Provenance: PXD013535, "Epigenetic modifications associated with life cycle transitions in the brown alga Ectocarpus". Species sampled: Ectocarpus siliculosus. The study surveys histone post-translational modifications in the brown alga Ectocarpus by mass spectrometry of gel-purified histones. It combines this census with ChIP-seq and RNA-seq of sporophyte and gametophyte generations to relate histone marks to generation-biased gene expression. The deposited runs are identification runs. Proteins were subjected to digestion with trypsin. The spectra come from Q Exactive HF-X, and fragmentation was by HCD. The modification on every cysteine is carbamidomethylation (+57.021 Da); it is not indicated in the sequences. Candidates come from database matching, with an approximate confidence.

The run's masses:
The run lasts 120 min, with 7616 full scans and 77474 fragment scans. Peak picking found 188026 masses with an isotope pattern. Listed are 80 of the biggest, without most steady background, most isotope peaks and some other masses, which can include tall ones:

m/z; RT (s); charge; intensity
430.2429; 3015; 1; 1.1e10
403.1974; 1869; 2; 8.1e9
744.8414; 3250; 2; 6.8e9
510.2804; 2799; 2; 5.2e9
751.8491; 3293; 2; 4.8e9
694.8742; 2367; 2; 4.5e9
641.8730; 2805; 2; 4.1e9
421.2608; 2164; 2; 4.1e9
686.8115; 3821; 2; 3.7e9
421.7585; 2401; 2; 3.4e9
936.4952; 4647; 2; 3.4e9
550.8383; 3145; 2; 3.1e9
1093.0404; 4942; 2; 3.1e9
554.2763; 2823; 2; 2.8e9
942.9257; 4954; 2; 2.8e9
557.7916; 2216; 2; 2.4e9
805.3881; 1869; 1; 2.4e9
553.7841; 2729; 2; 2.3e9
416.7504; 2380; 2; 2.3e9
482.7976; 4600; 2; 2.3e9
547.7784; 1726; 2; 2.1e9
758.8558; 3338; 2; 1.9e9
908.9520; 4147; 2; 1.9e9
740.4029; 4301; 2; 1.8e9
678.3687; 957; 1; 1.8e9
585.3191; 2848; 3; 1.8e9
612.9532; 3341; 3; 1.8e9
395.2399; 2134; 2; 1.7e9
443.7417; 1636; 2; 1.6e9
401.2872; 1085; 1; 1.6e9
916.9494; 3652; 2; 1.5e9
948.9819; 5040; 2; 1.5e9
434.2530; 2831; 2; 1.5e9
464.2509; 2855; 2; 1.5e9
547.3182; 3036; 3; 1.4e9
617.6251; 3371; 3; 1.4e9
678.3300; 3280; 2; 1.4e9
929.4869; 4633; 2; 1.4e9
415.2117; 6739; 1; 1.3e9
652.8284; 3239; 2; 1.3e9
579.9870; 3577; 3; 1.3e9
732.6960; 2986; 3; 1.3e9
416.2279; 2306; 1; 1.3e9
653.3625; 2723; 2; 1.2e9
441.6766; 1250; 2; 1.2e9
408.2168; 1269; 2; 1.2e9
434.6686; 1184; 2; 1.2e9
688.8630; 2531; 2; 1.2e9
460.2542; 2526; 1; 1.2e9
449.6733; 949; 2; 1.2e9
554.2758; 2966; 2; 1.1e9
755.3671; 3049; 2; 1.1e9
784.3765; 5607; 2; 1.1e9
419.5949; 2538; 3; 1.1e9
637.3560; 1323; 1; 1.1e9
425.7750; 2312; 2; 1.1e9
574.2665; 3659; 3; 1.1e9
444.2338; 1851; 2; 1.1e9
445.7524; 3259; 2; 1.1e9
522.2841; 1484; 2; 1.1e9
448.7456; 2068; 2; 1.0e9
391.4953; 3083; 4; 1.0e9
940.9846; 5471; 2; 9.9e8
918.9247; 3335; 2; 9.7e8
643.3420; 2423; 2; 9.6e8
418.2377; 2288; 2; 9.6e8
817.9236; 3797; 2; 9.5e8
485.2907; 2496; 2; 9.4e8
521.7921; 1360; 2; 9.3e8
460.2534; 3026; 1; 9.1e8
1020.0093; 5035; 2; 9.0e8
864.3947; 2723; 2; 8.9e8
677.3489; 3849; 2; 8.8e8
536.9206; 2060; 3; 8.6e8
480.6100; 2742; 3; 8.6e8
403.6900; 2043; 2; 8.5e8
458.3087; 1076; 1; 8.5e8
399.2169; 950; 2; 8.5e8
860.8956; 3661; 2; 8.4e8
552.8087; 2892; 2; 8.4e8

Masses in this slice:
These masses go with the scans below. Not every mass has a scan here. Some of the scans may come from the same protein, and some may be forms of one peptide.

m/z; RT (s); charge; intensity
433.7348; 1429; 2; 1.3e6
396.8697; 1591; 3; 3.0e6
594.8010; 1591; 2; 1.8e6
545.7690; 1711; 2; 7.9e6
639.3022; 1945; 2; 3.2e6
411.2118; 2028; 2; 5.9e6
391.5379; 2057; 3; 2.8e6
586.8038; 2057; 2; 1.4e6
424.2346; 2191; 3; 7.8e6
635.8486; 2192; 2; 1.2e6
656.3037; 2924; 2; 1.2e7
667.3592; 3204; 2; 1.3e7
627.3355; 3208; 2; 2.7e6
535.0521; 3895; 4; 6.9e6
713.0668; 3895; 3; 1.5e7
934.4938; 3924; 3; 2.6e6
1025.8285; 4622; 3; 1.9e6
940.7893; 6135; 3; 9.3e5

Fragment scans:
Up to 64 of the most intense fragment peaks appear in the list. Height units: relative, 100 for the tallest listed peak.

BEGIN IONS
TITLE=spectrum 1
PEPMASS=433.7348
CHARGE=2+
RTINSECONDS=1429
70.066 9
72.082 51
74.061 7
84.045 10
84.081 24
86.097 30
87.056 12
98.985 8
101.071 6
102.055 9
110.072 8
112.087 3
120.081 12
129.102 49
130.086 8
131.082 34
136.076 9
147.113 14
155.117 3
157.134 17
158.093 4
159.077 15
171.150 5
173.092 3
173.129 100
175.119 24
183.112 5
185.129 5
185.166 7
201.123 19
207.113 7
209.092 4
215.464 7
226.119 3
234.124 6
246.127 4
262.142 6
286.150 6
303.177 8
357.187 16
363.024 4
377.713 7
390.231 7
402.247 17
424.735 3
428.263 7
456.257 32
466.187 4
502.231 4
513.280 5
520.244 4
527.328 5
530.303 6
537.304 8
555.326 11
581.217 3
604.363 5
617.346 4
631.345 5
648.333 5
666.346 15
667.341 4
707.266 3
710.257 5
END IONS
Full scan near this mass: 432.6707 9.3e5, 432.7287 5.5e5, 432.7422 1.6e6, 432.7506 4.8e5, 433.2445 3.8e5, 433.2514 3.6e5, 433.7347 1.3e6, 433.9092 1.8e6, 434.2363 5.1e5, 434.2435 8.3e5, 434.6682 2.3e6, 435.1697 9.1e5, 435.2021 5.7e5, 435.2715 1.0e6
Proposed peptide: SIEFKDK (0.95)
Source protein: Uncharacterized protein (Esi_0161_0060, D7FLV5)
Assignments: immonium E-H2O at 84.045; immonium K-NH3 at 84.081; immonium L/I at 86.097; immonium E at 102.055; immonium F at 120.081; y1-H2O at 129.102; y1-NH3 at 130.086; y1 at 147.113; a2 at 173.129; b2-H2O at 183.112; b2 at 201.123; y2 at 262.142; y3 at 390.231; internal EFKD at 520.244; y4 at 537.304; y5-H2O at 648.333; y5 at 666.346
Likely co-fragmented peptide: RAEVVNTQVQR, 3+, precursor 433.91. Ions: y1 at 175.119; y2 at 303.177; b3 at 357.187; y3 at 402.247; b4 at 456.257; y4 at 530.303; b5 at 555.326

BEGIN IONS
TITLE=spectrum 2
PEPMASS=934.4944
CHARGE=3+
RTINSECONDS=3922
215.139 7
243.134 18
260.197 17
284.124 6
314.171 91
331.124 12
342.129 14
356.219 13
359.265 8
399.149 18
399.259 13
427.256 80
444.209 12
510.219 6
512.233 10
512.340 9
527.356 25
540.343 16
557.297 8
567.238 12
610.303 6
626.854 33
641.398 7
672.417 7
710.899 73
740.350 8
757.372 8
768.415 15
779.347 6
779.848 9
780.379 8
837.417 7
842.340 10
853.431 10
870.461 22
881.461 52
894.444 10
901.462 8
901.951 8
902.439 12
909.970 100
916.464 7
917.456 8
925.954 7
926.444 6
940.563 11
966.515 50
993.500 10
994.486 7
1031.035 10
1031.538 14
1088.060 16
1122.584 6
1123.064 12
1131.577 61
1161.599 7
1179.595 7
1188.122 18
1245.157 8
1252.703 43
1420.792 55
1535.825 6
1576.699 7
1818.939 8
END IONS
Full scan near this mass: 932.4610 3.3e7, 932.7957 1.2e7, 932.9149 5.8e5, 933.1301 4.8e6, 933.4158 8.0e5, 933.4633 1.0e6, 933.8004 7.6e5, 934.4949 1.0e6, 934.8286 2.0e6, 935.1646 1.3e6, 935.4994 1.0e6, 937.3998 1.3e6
Proposed peptide: ALELISNELGPEDPAPSQGNKNPAVLK (0.99)
Source protein: Uncharacterized protein (Esi_0008_0151, D7G718)
Assignments: internal LE-CO at 215.139; internal LE at 243.134; y2 at 260.197; internal GPE at 284.124; b3 at 314.171; internal SNE at 331.124; internal PED at 342.129; internal LEL at 356.219; y3 at 359.265; internal GPED at 399.149; a4 at 399.259; b4 at 427.256; internal ISNE at 444.209; internal PEDPA at 510.219; y5 at 527.356; b5 at 540.343; y12 2+ at 626.854; y6 at 641.398; y14 2+ at 710.899; y15 2+ at 768.415; b8-NH3 at 853.431; b8 at 870.461; y17 2+ at 881.461; y18-NH3 2+ at 901.462; y18 2+ at 909.970; y9 at 940.563; y19 2+ at 966.515; y20 2+ at 1031.035; y20 2+ isotope at 1031.538; y21 2+ at 1088.060; y22-H2O 2+ at 1122.584; y22-NH3 2+ at 1123.064; y22 2+ at 1131.577; y23-NH3 2+ at 1179.595; y23 2+ at 1188.122; y12 at 1252.703; y14 at 1420.792; y15 at 1535.825; y18 at 1818.939

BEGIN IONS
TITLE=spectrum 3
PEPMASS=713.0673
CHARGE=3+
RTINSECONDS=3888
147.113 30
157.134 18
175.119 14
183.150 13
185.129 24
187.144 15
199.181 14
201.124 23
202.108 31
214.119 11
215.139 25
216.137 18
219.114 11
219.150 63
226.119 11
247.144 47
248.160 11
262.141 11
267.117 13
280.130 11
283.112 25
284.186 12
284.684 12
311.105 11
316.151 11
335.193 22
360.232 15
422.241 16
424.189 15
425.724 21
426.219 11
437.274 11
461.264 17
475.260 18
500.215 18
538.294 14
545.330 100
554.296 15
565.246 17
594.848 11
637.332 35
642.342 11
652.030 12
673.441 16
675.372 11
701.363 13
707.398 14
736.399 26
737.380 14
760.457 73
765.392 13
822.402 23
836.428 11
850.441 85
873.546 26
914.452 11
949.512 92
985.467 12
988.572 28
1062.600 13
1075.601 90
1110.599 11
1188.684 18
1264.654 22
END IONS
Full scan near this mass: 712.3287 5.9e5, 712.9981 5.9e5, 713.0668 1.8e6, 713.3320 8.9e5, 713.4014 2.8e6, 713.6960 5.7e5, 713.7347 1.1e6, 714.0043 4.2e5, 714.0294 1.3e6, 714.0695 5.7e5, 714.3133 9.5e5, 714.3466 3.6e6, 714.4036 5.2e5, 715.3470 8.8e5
Proposed peptide: LATDHVVNVLSDISKPISTK (0.99)
Source protein: Uncharacterized protein (Esi_0161_0060, D7FLV5)
Assignments: y1 at 147.113; a2 at 157.134; b2 at 185.129; internal LS at 201.124; internal VN at 214.119; internal SK at 216.137; y2 at 248.160; internal LSD at 316.151; y3 at 335.193; b8 2+ at 425.724; y8 2+ at 437.274; b9 2+ at 475.260; y5 at 545.330; y11 2+ at 594.848; b6 at 637.332; y19 3+ at 675.372; p-NH3 3+ at 707.398; b7 at 736.399; y7 at 760.457; b8 at 850.441; y8 at 873.546; b9 at 949.512; y9 at 988.572; b10 at 1062.600; y10 at 1075.601; y11 at 1188.684; b12 at 1264.654

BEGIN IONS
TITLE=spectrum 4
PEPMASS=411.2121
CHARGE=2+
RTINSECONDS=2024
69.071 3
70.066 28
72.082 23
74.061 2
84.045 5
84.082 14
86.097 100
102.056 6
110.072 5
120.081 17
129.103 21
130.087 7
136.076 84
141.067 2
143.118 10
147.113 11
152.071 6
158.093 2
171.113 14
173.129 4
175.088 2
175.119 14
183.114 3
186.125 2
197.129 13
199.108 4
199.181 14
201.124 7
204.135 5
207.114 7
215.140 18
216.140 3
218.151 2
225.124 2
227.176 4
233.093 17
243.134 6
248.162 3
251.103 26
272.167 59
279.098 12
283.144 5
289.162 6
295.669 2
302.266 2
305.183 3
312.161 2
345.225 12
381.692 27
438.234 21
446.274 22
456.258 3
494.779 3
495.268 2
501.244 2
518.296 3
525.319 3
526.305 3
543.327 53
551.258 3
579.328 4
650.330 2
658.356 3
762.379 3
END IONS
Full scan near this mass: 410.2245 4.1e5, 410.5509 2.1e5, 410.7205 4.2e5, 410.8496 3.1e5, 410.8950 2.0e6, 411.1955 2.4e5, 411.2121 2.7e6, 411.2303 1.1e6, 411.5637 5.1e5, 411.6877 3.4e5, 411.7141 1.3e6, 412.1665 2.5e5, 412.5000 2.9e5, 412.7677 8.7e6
Proposed peptide: YDPTGLR (0.98)
Source protein: Uncharacterized protein (Esi_0008_0151, D7G718)
Assignments: immonium P at 70.066; immonium T at 74.061; immonium L/I at 86.097; immonium Y at 136.076; internal GL-CO at 143.118; y1-NH3 at 158.093; internal GL at 171.113; y1 at 175.119; internal PT at 199.108; a2 at 251.103; y5 2+ at 272.167; b2 at 279.098; y3 at 345.225; y4 at 446.274; y5-H2O at 525.319; y5-NH3 at 526.305; y5 at 543.327; y6 at 658.356

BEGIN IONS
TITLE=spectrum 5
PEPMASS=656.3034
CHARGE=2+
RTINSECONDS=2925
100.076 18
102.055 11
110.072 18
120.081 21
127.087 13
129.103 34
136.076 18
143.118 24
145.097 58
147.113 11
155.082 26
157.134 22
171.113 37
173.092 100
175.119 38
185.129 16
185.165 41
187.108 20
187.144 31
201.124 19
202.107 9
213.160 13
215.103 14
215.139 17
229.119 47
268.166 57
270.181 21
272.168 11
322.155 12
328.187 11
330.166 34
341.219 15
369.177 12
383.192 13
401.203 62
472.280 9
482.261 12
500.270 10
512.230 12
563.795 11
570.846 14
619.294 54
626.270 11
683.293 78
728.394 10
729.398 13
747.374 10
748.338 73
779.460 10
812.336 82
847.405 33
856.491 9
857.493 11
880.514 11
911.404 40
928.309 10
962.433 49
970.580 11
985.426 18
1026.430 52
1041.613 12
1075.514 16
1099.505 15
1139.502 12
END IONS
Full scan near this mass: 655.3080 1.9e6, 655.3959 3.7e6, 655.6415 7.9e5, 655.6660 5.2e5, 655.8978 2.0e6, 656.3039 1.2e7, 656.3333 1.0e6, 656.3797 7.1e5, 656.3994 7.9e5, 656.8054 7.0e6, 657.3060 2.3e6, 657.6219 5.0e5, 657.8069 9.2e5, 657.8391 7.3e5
Proposed peptide: VSVDVRFSQCD (0.65)
Source protein: Secreted protein (Esi_0000_0662, D8LBV3), if the peptide is right
Assignments: immonium F at 120.081; b2 at 187.108; b3-H2O at 268.166; b4-H2O at 383.192; b4 at 401.203; a5 at 472.280; b5-H2O at 482.261; b5 at 500.270; y6 at 812.336; y7 at 911.404; y8 at 1026.430
Likely co-fragmented peptide: AVVALKDEVLPR, 2+, precursor 655.40. Ions: b2 at 171.113; y1 at 175.119; b3 at 270.181; b4 at 341.219; y6 at 728.394; y7 at 856.491

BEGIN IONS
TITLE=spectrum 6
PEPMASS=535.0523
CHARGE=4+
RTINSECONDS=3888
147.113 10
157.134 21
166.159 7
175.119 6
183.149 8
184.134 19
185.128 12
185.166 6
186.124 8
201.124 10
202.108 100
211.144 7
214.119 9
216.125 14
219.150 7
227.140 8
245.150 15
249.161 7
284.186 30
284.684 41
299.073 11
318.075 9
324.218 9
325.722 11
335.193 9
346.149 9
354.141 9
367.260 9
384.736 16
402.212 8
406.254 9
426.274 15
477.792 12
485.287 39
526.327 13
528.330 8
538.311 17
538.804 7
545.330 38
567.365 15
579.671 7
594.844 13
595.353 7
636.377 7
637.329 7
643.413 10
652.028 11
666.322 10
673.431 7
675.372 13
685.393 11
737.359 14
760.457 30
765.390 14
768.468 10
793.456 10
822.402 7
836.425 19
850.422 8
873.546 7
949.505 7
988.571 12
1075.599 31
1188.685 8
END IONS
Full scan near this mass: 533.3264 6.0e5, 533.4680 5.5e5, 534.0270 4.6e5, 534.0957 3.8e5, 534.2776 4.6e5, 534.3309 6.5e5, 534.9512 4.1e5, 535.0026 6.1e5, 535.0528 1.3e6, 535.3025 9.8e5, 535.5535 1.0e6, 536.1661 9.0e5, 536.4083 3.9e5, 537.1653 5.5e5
Same neutral mass as scan 3, in a different charge state and at about the same time. The peaks in common include scan 3's y5, y7, y8, y9, y10, y11, y11 2+ and y19 3+.
Proposed peptide: LATDHVVNVLSDISKPISTK (0.99)
Source protein: Uncharacterized protein (Esi_0161_0060, D7FLV5)
Assignments: y1 at 147.113; a2 at 157.134; b2 at 185.128; y4-NH3 2+ at 216.125; y3 at 335.193; internal TDH at 354.141; internal VNVL at 426.274; y10 2+ at 538.311; y5 at 545.330; y16 3+ at 579.671; y11 2+ at 594.844; b6 at 637.329; y6 at 673.431; y19 3+ at 675.372; y7 at 760.457; y8 at 873.546; b9 at 949.505; y9 at 988.571; y10 at 1075.599; y11 at 1188.685

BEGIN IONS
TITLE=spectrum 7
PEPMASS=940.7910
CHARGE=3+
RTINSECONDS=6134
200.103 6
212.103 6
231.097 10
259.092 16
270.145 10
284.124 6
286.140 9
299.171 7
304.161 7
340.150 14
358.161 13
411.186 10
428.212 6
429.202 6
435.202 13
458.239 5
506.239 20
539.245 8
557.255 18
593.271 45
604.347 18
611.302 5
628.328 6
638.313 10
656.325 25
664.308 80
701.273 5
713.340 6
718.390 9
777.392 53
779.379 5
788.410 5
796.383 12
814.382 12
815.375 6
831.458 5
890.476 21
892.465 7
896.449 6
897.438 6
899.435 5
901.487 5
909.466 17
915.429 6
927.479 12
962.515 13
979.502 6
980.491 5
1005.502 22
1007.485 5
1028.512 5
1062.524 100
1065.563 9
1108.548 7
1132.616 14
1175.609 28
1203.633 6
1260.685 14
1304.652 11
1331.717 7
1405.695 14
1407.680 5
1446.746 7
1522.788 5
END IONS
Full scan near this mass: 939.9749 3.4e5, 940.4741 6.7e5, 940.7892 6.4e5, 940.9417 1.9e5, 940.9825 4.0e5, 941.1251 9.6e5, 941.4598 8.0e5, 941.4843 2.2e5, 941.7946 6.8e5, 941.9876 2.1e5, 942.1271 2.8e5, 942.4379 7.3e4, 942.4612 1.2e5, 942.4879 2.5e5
Proposed peptide: EEVAQVGTISANSETEIGDLIASAMER (0.99)
Source protein: Uncharacterized protein (Esi_0161_0060, D7FLV5)
Assignments: internal AQ at 200.103; a2 at 231.097; b2 at 259.092; internal IGD at 286.140; internal VAQ at 299.171; y2 at 304.161; b3-H2O at 340.150; b3 at 358.161; b4-H2O at 411.186; internal EVAQ at 428.212; b4 at 429.202; y3 at 435.202; y4 at 506.239; b5-H2O at 539.245; b5 at 557.255; y5 at 593.271; a6 at 628.328; b6-H2O at 638.313; b6 at 656.325; y6 at 664.308; b7 at 713.340; y7 at 777.392; b8-H2O at 796.383; y8 at 890.476; b9-H2O at 909.466; b9 at 927.479; y9 at 1005.502; y10 at 1062.524; y11 at 1175.609; y12 at 1304.652; y13 at 1405.695

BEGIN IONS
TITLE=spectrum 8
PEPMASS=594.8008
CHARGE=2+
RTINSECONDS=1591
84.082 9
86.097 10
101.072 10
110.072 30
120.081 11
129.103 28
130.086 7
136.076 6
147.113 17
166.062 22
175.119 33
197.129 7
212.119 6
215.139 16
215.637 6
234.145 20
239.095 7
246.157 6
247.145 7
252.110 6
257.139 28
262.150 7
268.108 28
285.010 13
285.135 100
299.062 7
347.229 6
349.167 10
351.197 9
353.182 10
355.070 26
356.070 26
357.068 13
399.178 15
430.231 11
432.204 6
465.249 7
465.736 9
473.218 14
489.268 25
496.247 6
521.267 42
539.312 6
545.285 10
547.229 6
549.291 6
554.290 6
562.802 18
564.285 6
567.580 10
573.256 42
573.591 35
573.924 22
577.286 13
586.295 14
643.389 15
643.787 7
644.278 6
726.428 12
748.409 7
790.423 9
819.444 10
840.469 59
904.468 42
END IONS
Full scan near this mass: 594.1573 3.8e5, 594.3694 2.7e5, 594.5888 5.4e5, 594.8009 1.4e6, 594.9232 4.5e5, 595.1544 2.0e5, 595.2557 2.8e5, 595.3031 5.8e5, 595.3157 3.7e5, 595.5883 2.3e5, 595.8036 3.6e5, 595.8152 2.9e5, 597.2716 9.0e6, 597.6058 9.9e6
Proposed peptide: FHNM(ox)GAQLVR (0.99)
Source protein: Uncharacterized protein (Esi_0161_0060, D7FLV5)
Assignments: immonium L/I at 86.097; immonium Q at 101.072; immonium H at 110.072; immonium F at 120.081; y1 at 175.119; a2 at 257.139; b2 at 285.135; b3 at 399.178; y9-CH4SO 2+ at 489.268; y9 2+ at 521.267; p-CH4SO 2+ at 562.802; y6 at 643.389; y7-CH4SO at 726.428; y7 at 790.423; y8-CH4SO at 840.469; y8 at 904.468

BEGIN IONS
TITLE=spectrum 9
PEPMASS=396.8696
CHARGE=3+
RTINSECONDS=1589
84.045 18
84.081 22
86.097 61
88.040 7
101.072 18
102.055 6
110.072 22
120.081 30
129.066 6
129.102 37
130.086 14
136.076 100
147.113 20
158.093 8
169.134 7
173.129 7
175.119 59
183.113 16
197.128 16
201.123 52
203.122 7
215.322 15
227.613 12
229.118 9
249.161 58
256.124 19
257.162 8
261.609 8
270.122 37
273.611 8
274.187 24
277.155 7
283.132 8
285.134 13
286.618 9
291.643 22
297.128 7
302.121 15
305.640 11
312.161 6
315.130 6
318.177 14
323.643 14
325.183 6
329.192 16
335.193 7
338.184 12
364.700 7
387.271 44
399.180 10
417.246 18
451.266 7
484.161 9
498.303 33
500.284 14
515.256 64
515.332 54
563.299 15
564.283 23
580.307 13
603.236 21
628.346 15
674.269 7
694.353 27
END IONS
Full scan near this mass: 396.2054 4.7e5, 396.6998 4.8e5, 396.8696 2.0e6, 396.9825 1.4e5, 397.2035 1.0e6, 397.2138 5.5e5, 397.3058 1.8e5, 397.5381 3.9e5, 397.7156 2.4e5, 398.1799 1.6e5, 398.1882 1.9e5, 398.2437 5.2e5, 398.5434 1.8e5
The same neutral mass as scan 8, in a different charge state and at about the same time. The peaks in common include scan 8's b2, b3 and y1.
Proposed peptide: FHNM(ox)GAQLVR (0.99)
Source protein: Uncharacterized protein (Esi_0161_0060, D7FLV5)
Assignments: immonium Q-NH3 at 84.045; immonium L/I at 86.097; immonium Q at 101.072; immonium H at 110.072; immonium F at 120.081; y1-NH3 at 158.093; y1 at 175.119; y2-NH3 at 257.162; b4 2+ at 273.611; y2 at 274.187; b2 at 285.134; b5 2+ at 302.121; y3 at 387.271; b3 at 399.180; y4-NH3 at 498.303; y4 at 515.332; b5 at 603.236; b6 at 674.269

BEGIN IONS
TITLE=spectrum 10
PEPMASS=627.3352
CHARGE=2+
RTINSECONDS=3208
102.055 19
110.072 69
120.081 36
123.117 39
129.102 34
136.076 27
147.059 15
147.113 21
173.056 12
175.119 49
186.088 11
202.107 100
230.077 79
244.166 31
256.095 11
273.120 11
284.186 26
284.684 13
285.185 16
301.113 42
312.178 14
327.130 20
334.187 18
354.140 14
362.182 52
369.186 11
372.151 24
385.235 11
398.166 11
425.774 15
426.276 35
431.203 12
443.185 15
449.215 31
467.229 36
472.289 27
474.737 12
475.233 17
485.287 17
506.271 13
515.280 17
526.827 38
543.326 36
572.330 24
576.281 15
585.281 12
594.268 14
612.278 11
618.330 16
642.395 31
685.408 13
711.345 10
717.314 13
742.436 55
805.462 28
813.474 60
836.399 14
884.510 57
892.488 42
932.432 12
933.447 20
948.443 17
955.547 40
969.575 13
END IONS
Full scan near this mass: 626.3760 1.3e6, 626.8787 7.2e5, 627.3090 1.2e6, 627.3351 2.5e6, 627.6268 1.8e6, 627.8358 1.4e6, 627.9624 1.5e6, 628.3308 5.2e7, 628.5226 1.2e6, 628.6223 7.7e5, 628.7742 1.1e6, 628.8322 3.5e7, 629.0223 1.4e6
Proposed peptide: (pyro)-QIHSYVAPSLR (0.99)
Source protein: Uncharacterized protein (Esi_0008_0151, D7G718)
Assignments: immonium H at 110.072; immonium Y at 136.076; y1 at 175.119; a3 at 334.187; b3 at 362.182; b4-H2O at 431.203; b4 at 449.215; y4 at 472.289; b9-H2O 2+ at 474.737; y9-H2O 2+ at 506.271; y9 2+ at 515.280; y5 at 543.326; b5-H2O at 594.268; b5 at 612.278; p-H2O 2+ at 618.330; y6 at 642.395; b6 at 711.345; y7 at 805.462; y8 at 892.488
Likely co-fragmented peptide: DGGAAAAGIFLHR, 2+, precursor 628.33. Ions: b2 at 173.056; b3 at 230.077; b4 at 301.113; y2 at 312.178; b5 at 372.151; y4 at 572.330; y6 at 742.436; y7 at 813.474; y8 at 884.510; y9 at 955.547

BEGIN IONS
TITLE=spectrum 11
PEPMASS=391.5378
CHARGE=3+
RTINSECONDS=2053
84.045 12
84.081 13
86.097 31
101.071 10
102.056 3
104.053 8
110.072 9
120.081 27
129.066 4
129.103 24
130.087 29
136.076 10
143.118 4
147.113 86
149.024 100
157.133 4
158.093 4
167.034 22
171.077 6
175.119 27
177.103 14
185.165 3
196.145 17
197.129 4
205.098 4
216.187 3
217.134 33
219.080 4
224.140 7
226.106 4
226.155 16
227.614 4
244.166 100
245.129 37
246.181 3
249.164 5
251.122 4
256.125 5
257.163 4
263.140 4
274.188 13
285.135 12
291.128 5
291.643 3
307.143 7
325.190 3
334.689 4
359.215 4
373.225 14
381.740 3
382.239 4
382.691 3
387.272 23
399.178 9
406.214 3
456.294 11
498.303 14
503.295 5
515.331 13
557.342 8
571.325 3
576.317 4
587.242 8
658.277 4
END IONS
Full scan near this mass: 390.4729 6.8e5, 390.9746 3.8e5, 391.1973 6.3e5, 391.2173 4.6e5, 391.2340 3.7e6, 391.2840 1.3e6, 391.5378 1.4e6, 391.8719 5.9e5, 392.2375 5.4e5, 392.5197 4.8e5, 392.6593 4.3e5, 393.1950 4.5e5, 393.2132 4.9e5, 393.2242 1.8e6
Compared with scan 9, the neutral mass is about 16.00 Da lighter. Shared peaks include scan 9's b2, b3, y1, y2, y3 and y4. Shifted by that mass: that scan's b5 to 587.242, b6 to 658.277.
Proposed peptide: FHNMGAQLVR (0.99)
Source protein: Uncharacterized protein (Esi_0161_0060, D7FLV5)
Assignments: immonium Q-NH3 at 84.045; immonium L/I at 86.097; immonium Q at 101.071; immonium M at 104.053; immonium H at 110.072; immonium F at 120.081; y1-NH3 at 158.093; y1 at 175.119; y2-NH3 at 257.163; y2 at 274.188; b2 at 285.135; y3 at 387.272; b3 at 399.178; y4-NH3 at 498.303; y4 at 515.331; b5 at 587.242; b6 at 658.277

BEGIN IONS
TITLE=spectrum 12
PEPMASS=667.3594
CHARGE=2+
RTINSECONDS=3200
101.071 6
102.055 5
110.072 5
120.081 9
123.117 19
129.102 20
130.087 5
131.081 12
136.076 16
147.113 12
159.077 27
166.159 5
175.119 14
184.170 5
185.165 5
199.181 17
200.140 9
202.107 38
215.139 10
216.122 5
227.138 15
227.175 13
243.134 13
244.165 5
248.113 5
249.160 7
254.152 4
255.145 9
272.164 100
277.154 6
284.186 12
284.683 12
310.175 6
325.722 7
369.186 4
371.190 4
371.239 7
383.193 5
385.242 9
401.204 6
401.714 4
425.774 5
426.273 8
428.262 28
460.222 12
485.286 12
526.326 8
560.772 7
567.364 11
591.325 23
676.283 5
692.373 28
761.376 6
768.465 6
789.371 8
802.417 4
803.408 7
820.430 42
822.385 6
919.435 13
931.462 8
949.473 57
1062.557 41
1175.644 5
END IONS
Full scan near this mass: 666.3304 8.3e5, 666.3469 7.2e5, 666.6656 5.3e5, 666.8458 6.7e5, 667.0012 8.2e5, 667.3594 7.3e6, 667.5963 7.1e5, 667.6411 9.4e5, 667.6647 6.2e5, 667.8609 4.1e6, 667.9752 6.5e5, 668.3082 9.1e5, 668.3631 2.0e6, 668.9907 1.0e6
Proposed peptide: SAILEQTYGVPR (0.99)
Source protein: Uncharacterized protein (Esi_0161_0060, D7FLV5)
Assignments: immonium Q at 101.071; immonium E at 102.055; a2 at 131.081; immonium Y at 136.076; b2 at 159.077; y1 at 175.119; internal IL-CO at 199.181; internal LE-CO at 215.139; internal IL at 227.175; internal LE at 243.134; a3 at 244.165; b3-H2O at 254.152; y2-NH3 at 255.145; b3 at 272.164; internal LEQ at 371.190; y3 at 371.239; b4 at 385.242; y7-H2O 2+ at 401.714; y4 at 428.262; y5 at 591.325; y6 at 692.373; y7-H2O at 802.417; y7-NH3 at 803.408; y7 at 820.430; y8-H2O at 931.462; y8 at 949.473; b10 at 1062.557; y10 at 1175.644

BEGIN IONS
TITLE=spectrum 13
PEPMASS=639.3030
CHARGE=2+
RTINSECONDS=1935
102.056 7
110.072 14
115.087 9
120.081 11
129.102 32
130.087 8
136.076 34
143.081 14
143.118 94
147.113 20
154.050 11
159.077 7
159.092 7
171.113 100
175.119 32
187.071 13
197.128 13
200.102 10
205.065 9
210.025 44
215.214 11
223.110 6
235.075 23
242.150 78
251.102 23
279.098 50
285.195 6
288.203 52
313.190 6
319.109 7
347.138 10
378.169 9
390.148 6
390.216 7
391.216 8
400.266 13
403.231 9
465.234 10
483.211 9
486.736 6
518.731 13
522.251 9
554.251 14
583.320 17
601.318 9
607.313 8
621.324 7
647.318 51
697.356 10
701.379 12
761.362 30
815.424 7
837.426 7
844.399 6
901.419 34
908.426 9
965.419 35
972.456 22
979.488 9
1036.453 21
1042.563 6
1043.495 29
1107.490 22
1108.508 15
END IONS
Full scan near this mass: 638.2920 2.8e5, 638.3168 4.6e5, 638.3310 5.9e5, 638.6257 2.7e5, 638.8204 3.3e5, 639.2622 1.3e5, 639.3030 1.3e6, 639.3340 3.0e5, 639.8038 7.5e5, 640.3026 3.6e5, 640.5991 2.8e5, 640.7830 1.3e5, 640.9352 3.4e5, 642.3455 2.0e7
Proposed peptide: AVAAGM(ox)NPM(ox)DLR (0.99)
Source protein: Uncharacterized protein (Esi_0161_0060, D7FLV5)
Assignments: internal AA-CO at 115.087; internal AA at 143.081; a2 at 143.118; b2 at 171.113; y1 at 175.119; internal AAG at 200.102; internal GM(ox) at 205.065; b3 at 242.150; y2 at 288.203; b4 at 313.190; internal GM(ox)N at 319.109; internal AAGM(ox) at 347.138; y3 at 403.231; y8 2+ at 483.211; y9-CH4SO 2+ at 486.736; y9 2+ at 518.731; y10-CH4SO 2+ at 522.251; y10 2+ at 554.251; y5-CH4SO at 583.320; y5 at 647.318; y6 at 761.362; y7-CH4SO at 844.399; y8-CH4SO at 901.419; y8 at 965.419; y9-CH4SO at 972.456; y9 at 1036.453; y10-CH4SO at 1043.495; y10 at 1107.490

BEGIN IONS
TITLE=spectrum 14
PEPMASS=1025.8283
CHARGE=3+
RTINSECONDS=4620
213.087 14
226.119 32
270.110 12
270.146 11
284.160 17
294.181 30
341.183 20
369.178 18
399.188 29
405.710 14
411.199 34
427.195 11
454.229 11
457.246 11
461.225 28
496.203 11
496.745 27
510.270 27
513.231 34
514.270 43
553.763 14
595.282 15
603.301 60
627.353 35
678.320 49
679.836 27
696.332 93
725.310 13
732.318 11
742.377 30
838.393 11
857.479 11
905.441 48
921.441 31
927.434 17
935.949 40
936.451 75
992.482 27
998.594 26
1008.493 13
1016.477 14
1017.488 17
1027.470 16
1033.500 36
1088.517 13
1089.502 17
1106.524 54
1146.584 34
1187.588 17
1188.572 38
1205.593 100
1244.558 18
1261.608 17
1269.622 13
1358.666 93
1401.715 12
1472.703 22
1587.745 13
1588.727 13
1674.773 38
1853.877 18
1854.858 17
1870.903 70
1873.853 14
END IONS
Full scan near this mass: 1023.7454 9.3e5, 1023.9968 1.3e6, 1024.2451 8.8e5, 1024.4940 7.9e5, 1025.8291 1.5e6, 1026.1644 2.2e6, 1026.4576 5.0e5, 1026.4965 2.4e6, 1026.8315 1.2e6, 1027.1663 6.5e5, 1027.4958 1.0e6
Proposed peptide: TPAPNSQPQANVPVSDNPDLQYDIGYFK (0.95)
Source protein: Uncharacterized protein (Esi_0008_0151, D7G718)
Assignments: internal PD at 213.087; internal QP at 226.119; b3 at 270.146; internal PVS at 284.160; y2 at 294.181; internal PVSD at 399.188; internal PQAN at 411.199; internal PNSQ at 427.195; internal PDLQ at 454.229; y3 at 457.246; internal PQANV at 510.270; internal PVSDN at 513.231; y4 at 514.270; internal PAPNSQ at 595.282; y5 at 627.353; b7-H2O at 678.320; y11 2+ at 679.836; b7 at 696.332; internal PDLQYD at 732.318; y6 at 742.377; y7 at 905.441; b9 at 921.441; y16-NH3 2+ at 927.434; y16 2+ at 935.949; y16 2+ isotope at 936.451; b10 at 992.482; y8-NH3 at 1016.477; y8-NH3 isotope at 1017.488; y8 at 1033.500; b11-H2O at 1088.517; b11-NH3 at 1089.502; b11 at 1106.524; y9 at 1146.584; b12-H2O at 1187.588; b12-NH3 at 1188.572; b12 at 1205.593; y10 at 1261.608; y11 at 1358.666; b14 at 1401.715; y12 at 1472.703; y13 at 1587.745; y14 at 1674.773; y16-NH3 at 1853.877; y16 at 1870.903

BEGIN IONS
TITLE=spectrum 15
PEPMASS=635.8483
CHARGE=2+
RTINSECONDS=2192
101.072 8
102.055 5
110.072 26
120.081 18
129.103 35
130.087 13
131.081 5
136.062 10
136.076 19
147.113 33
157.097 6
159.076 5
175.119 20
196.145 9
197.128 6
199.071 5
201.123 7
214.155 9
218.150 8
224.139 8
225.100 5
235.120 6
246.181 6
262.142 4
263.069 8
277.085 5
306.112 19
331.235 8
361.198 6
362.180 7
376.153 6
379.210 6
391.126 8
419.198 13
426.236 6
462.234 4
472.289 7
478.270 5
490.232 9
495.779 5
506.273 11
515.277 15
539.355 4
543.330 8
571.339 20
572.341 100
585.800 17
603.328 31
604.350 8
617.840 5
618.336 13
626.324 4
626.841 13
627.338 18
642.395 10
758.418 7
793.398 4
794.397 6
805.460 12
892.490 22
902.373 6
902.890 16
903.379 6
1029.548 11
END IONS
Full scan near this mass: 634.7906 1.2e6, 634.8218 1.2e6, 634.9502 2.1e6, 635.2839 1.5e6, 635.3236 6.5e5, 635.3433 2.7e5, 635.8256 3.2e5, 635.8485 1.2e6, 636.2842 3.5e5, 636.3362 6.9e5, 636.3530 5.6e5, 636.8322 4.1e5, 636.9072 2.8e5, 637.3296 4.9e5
Relative to scan 10, the neutral mass is about 17.03 Da heavier. Shared peaks include scan 10's y1, y4, y5, y6, y7, y8 and y9 2+. Moved by the same mass: scan 10's b3 to 379.210.
Proposed peptide: QIHSYVAPSLR (0.99)
Source protein: Uncharacterized protein (Esi_0008_0151, D7G718)
Assignments: a1 at 101.072; immonium H at 110.072; immonium Y at 136.076; y1 at 175.119; a2 at 214.155; b2-H2O at 224.139; b3-H2O at 361.198; b3-NH3 at 362.180; b3 at 379.210; y4 at 472.289; y9-H2O 2+ at 506.273; y9 2+ at 515.277; y5 at 543.330; p-H2O 2+ at 626.841; p-NH3 2+ at 627.338; y6 at 642.395; y7 at 805.460; y8 at 892.490; y9 at 1029.548

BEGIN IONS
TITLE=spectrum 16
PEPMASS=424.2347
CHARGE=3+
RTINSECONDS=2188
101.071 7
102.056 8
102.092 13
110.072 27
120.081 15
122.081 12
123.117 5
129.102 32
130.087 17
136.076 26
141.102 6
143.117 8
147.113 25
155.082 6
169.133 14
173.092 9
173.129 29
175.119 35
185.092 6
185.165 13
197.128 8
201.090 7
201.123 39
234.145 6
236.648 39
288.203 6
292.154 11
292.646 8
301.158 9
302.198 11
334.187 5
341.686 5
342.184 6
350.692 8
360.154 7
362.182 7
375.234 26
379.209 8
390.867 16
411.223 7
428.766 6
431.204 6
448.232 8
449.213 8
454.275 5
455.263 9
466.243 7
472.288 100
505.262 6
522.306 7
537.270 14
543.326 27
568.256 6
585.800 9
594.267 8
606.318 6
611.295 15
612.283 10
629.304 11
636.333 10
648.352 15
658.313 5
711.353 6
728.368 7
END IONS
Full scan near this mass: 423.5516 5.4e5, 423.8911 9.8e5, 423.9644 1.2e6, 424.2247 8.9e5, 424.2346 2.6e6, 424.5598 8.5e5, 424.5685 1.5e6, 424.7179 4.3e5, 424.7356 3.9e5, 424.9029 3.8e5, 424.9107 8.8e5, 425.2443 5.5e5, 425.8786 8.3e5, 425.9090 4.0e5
Same neutral mass as scan 15, in a different charge state and at about the same time. The peaks in common include scan 15's b3, y1, y4 and y5.
Proposed peptide: QIHSYVAPSLR (0.99)
Source protein: Uncharacterized protein (Esi_0008_0151, D7G718)
Assignments: a1 at 101.071; immonium H at 110.072; immonium Y at 136.076; internal SL-CO at 173.129; y1 at 175.119; internal PS at 185.092; internal SL at 201.123; y4 2+ at 236.648; y2 at 288.203; b3-NH3 at 362.182; y3 at 375.234; b3 at 379.209; b4-H2O at 448.232; b4-NH3 at 449.213; y4-H2O at 454.275; y4-NH3 at 455.263; b4 at 466.243; y4 at 472.288; y5 at 543.326; b5-H2O at 611.295; b5-NH3 at 612.283; b5 at 629.304; b6-NH3 at 711.353; b6 at 728.368

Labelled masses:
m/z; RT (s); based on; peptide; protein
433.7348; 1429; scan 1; SIEFKDK; Uncharacterized protein (D7FLV5)
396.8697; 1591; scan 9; FHNM(ox)GAQLVR; Uncharacterized protein (D7FLV5)
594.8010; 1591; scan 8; FHNM(ox)GAQLVR; Uncharacterized protein (D7FLV5)
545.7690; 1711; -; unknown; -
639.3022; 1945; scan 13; AVAAGM(ox)NPM(ox)DLR; Uncharacterized protein (D7FLV5)
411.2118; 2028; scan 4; YDPTGLR; Uncharacterized protein (D7G718)
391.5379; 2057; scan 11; FHNMGAQLVR; Uncharacterized protein (D7FLV5)
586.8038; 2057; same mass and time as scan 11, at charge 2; FHNMGAQLVR; Uncharacterized protein (D7FLV5)
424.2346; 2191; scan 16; QIHSYVAPSLR; Uncharacterized protein (D7G718)
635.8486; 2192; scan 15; QIHSYVAPSLR; Uncharacterized protein (D7G718)
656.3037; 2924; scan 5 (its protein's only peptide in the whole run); VSVDVRFSQCD (uncertain); Secreted protein (D8LBV3), if the peptide is right (rests on one peptide)
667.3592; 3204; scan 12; SAILEQTYGVPR; Uncharacterized protein (D7FLV5)
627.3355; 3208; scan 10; (pyro)-QIHSYVAPSLR; Uncharacterized protein (D7G718)
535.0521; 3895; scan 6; LATDHVVNVLSDISKPISTK; Uncharacterized protein (D7FLV5)
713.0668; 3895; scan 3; LATDHVVNVLSDISKPISTK; Uncharacterized protein (D7FLV5)
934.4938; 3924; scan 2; ALELISNELGPEDPAPSQGNKNPAVLK; Uncharacterized protein (D7G718)
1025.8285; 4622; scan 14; TPAPNSQPQANVPVSDNPDLQYDIGYFK; Uncharacterized protein (D7G718)
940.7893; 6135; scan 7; EEVAQVGTISANSETEIGDLIASAMER; Uncharacterized protein (D7FLV5)

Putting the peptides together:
- Scans 1, 3, 6, 7, 8, 9, 11, 12 and 13: 6 peptides of Uncharacterized protein (Esi_0161_0060, D7FLV5). These scans cover residues 59-70, 81-97, 128-139 and 144-190 of its 578 residues.
- Scans 2, 4, 10, 14, 15 and 16: 4 peptides of Uncharacterized protein (Esi_0008_0151, D7G718). These scans cover residues 56-83, 92-102 and 111-144 of its 208 residues.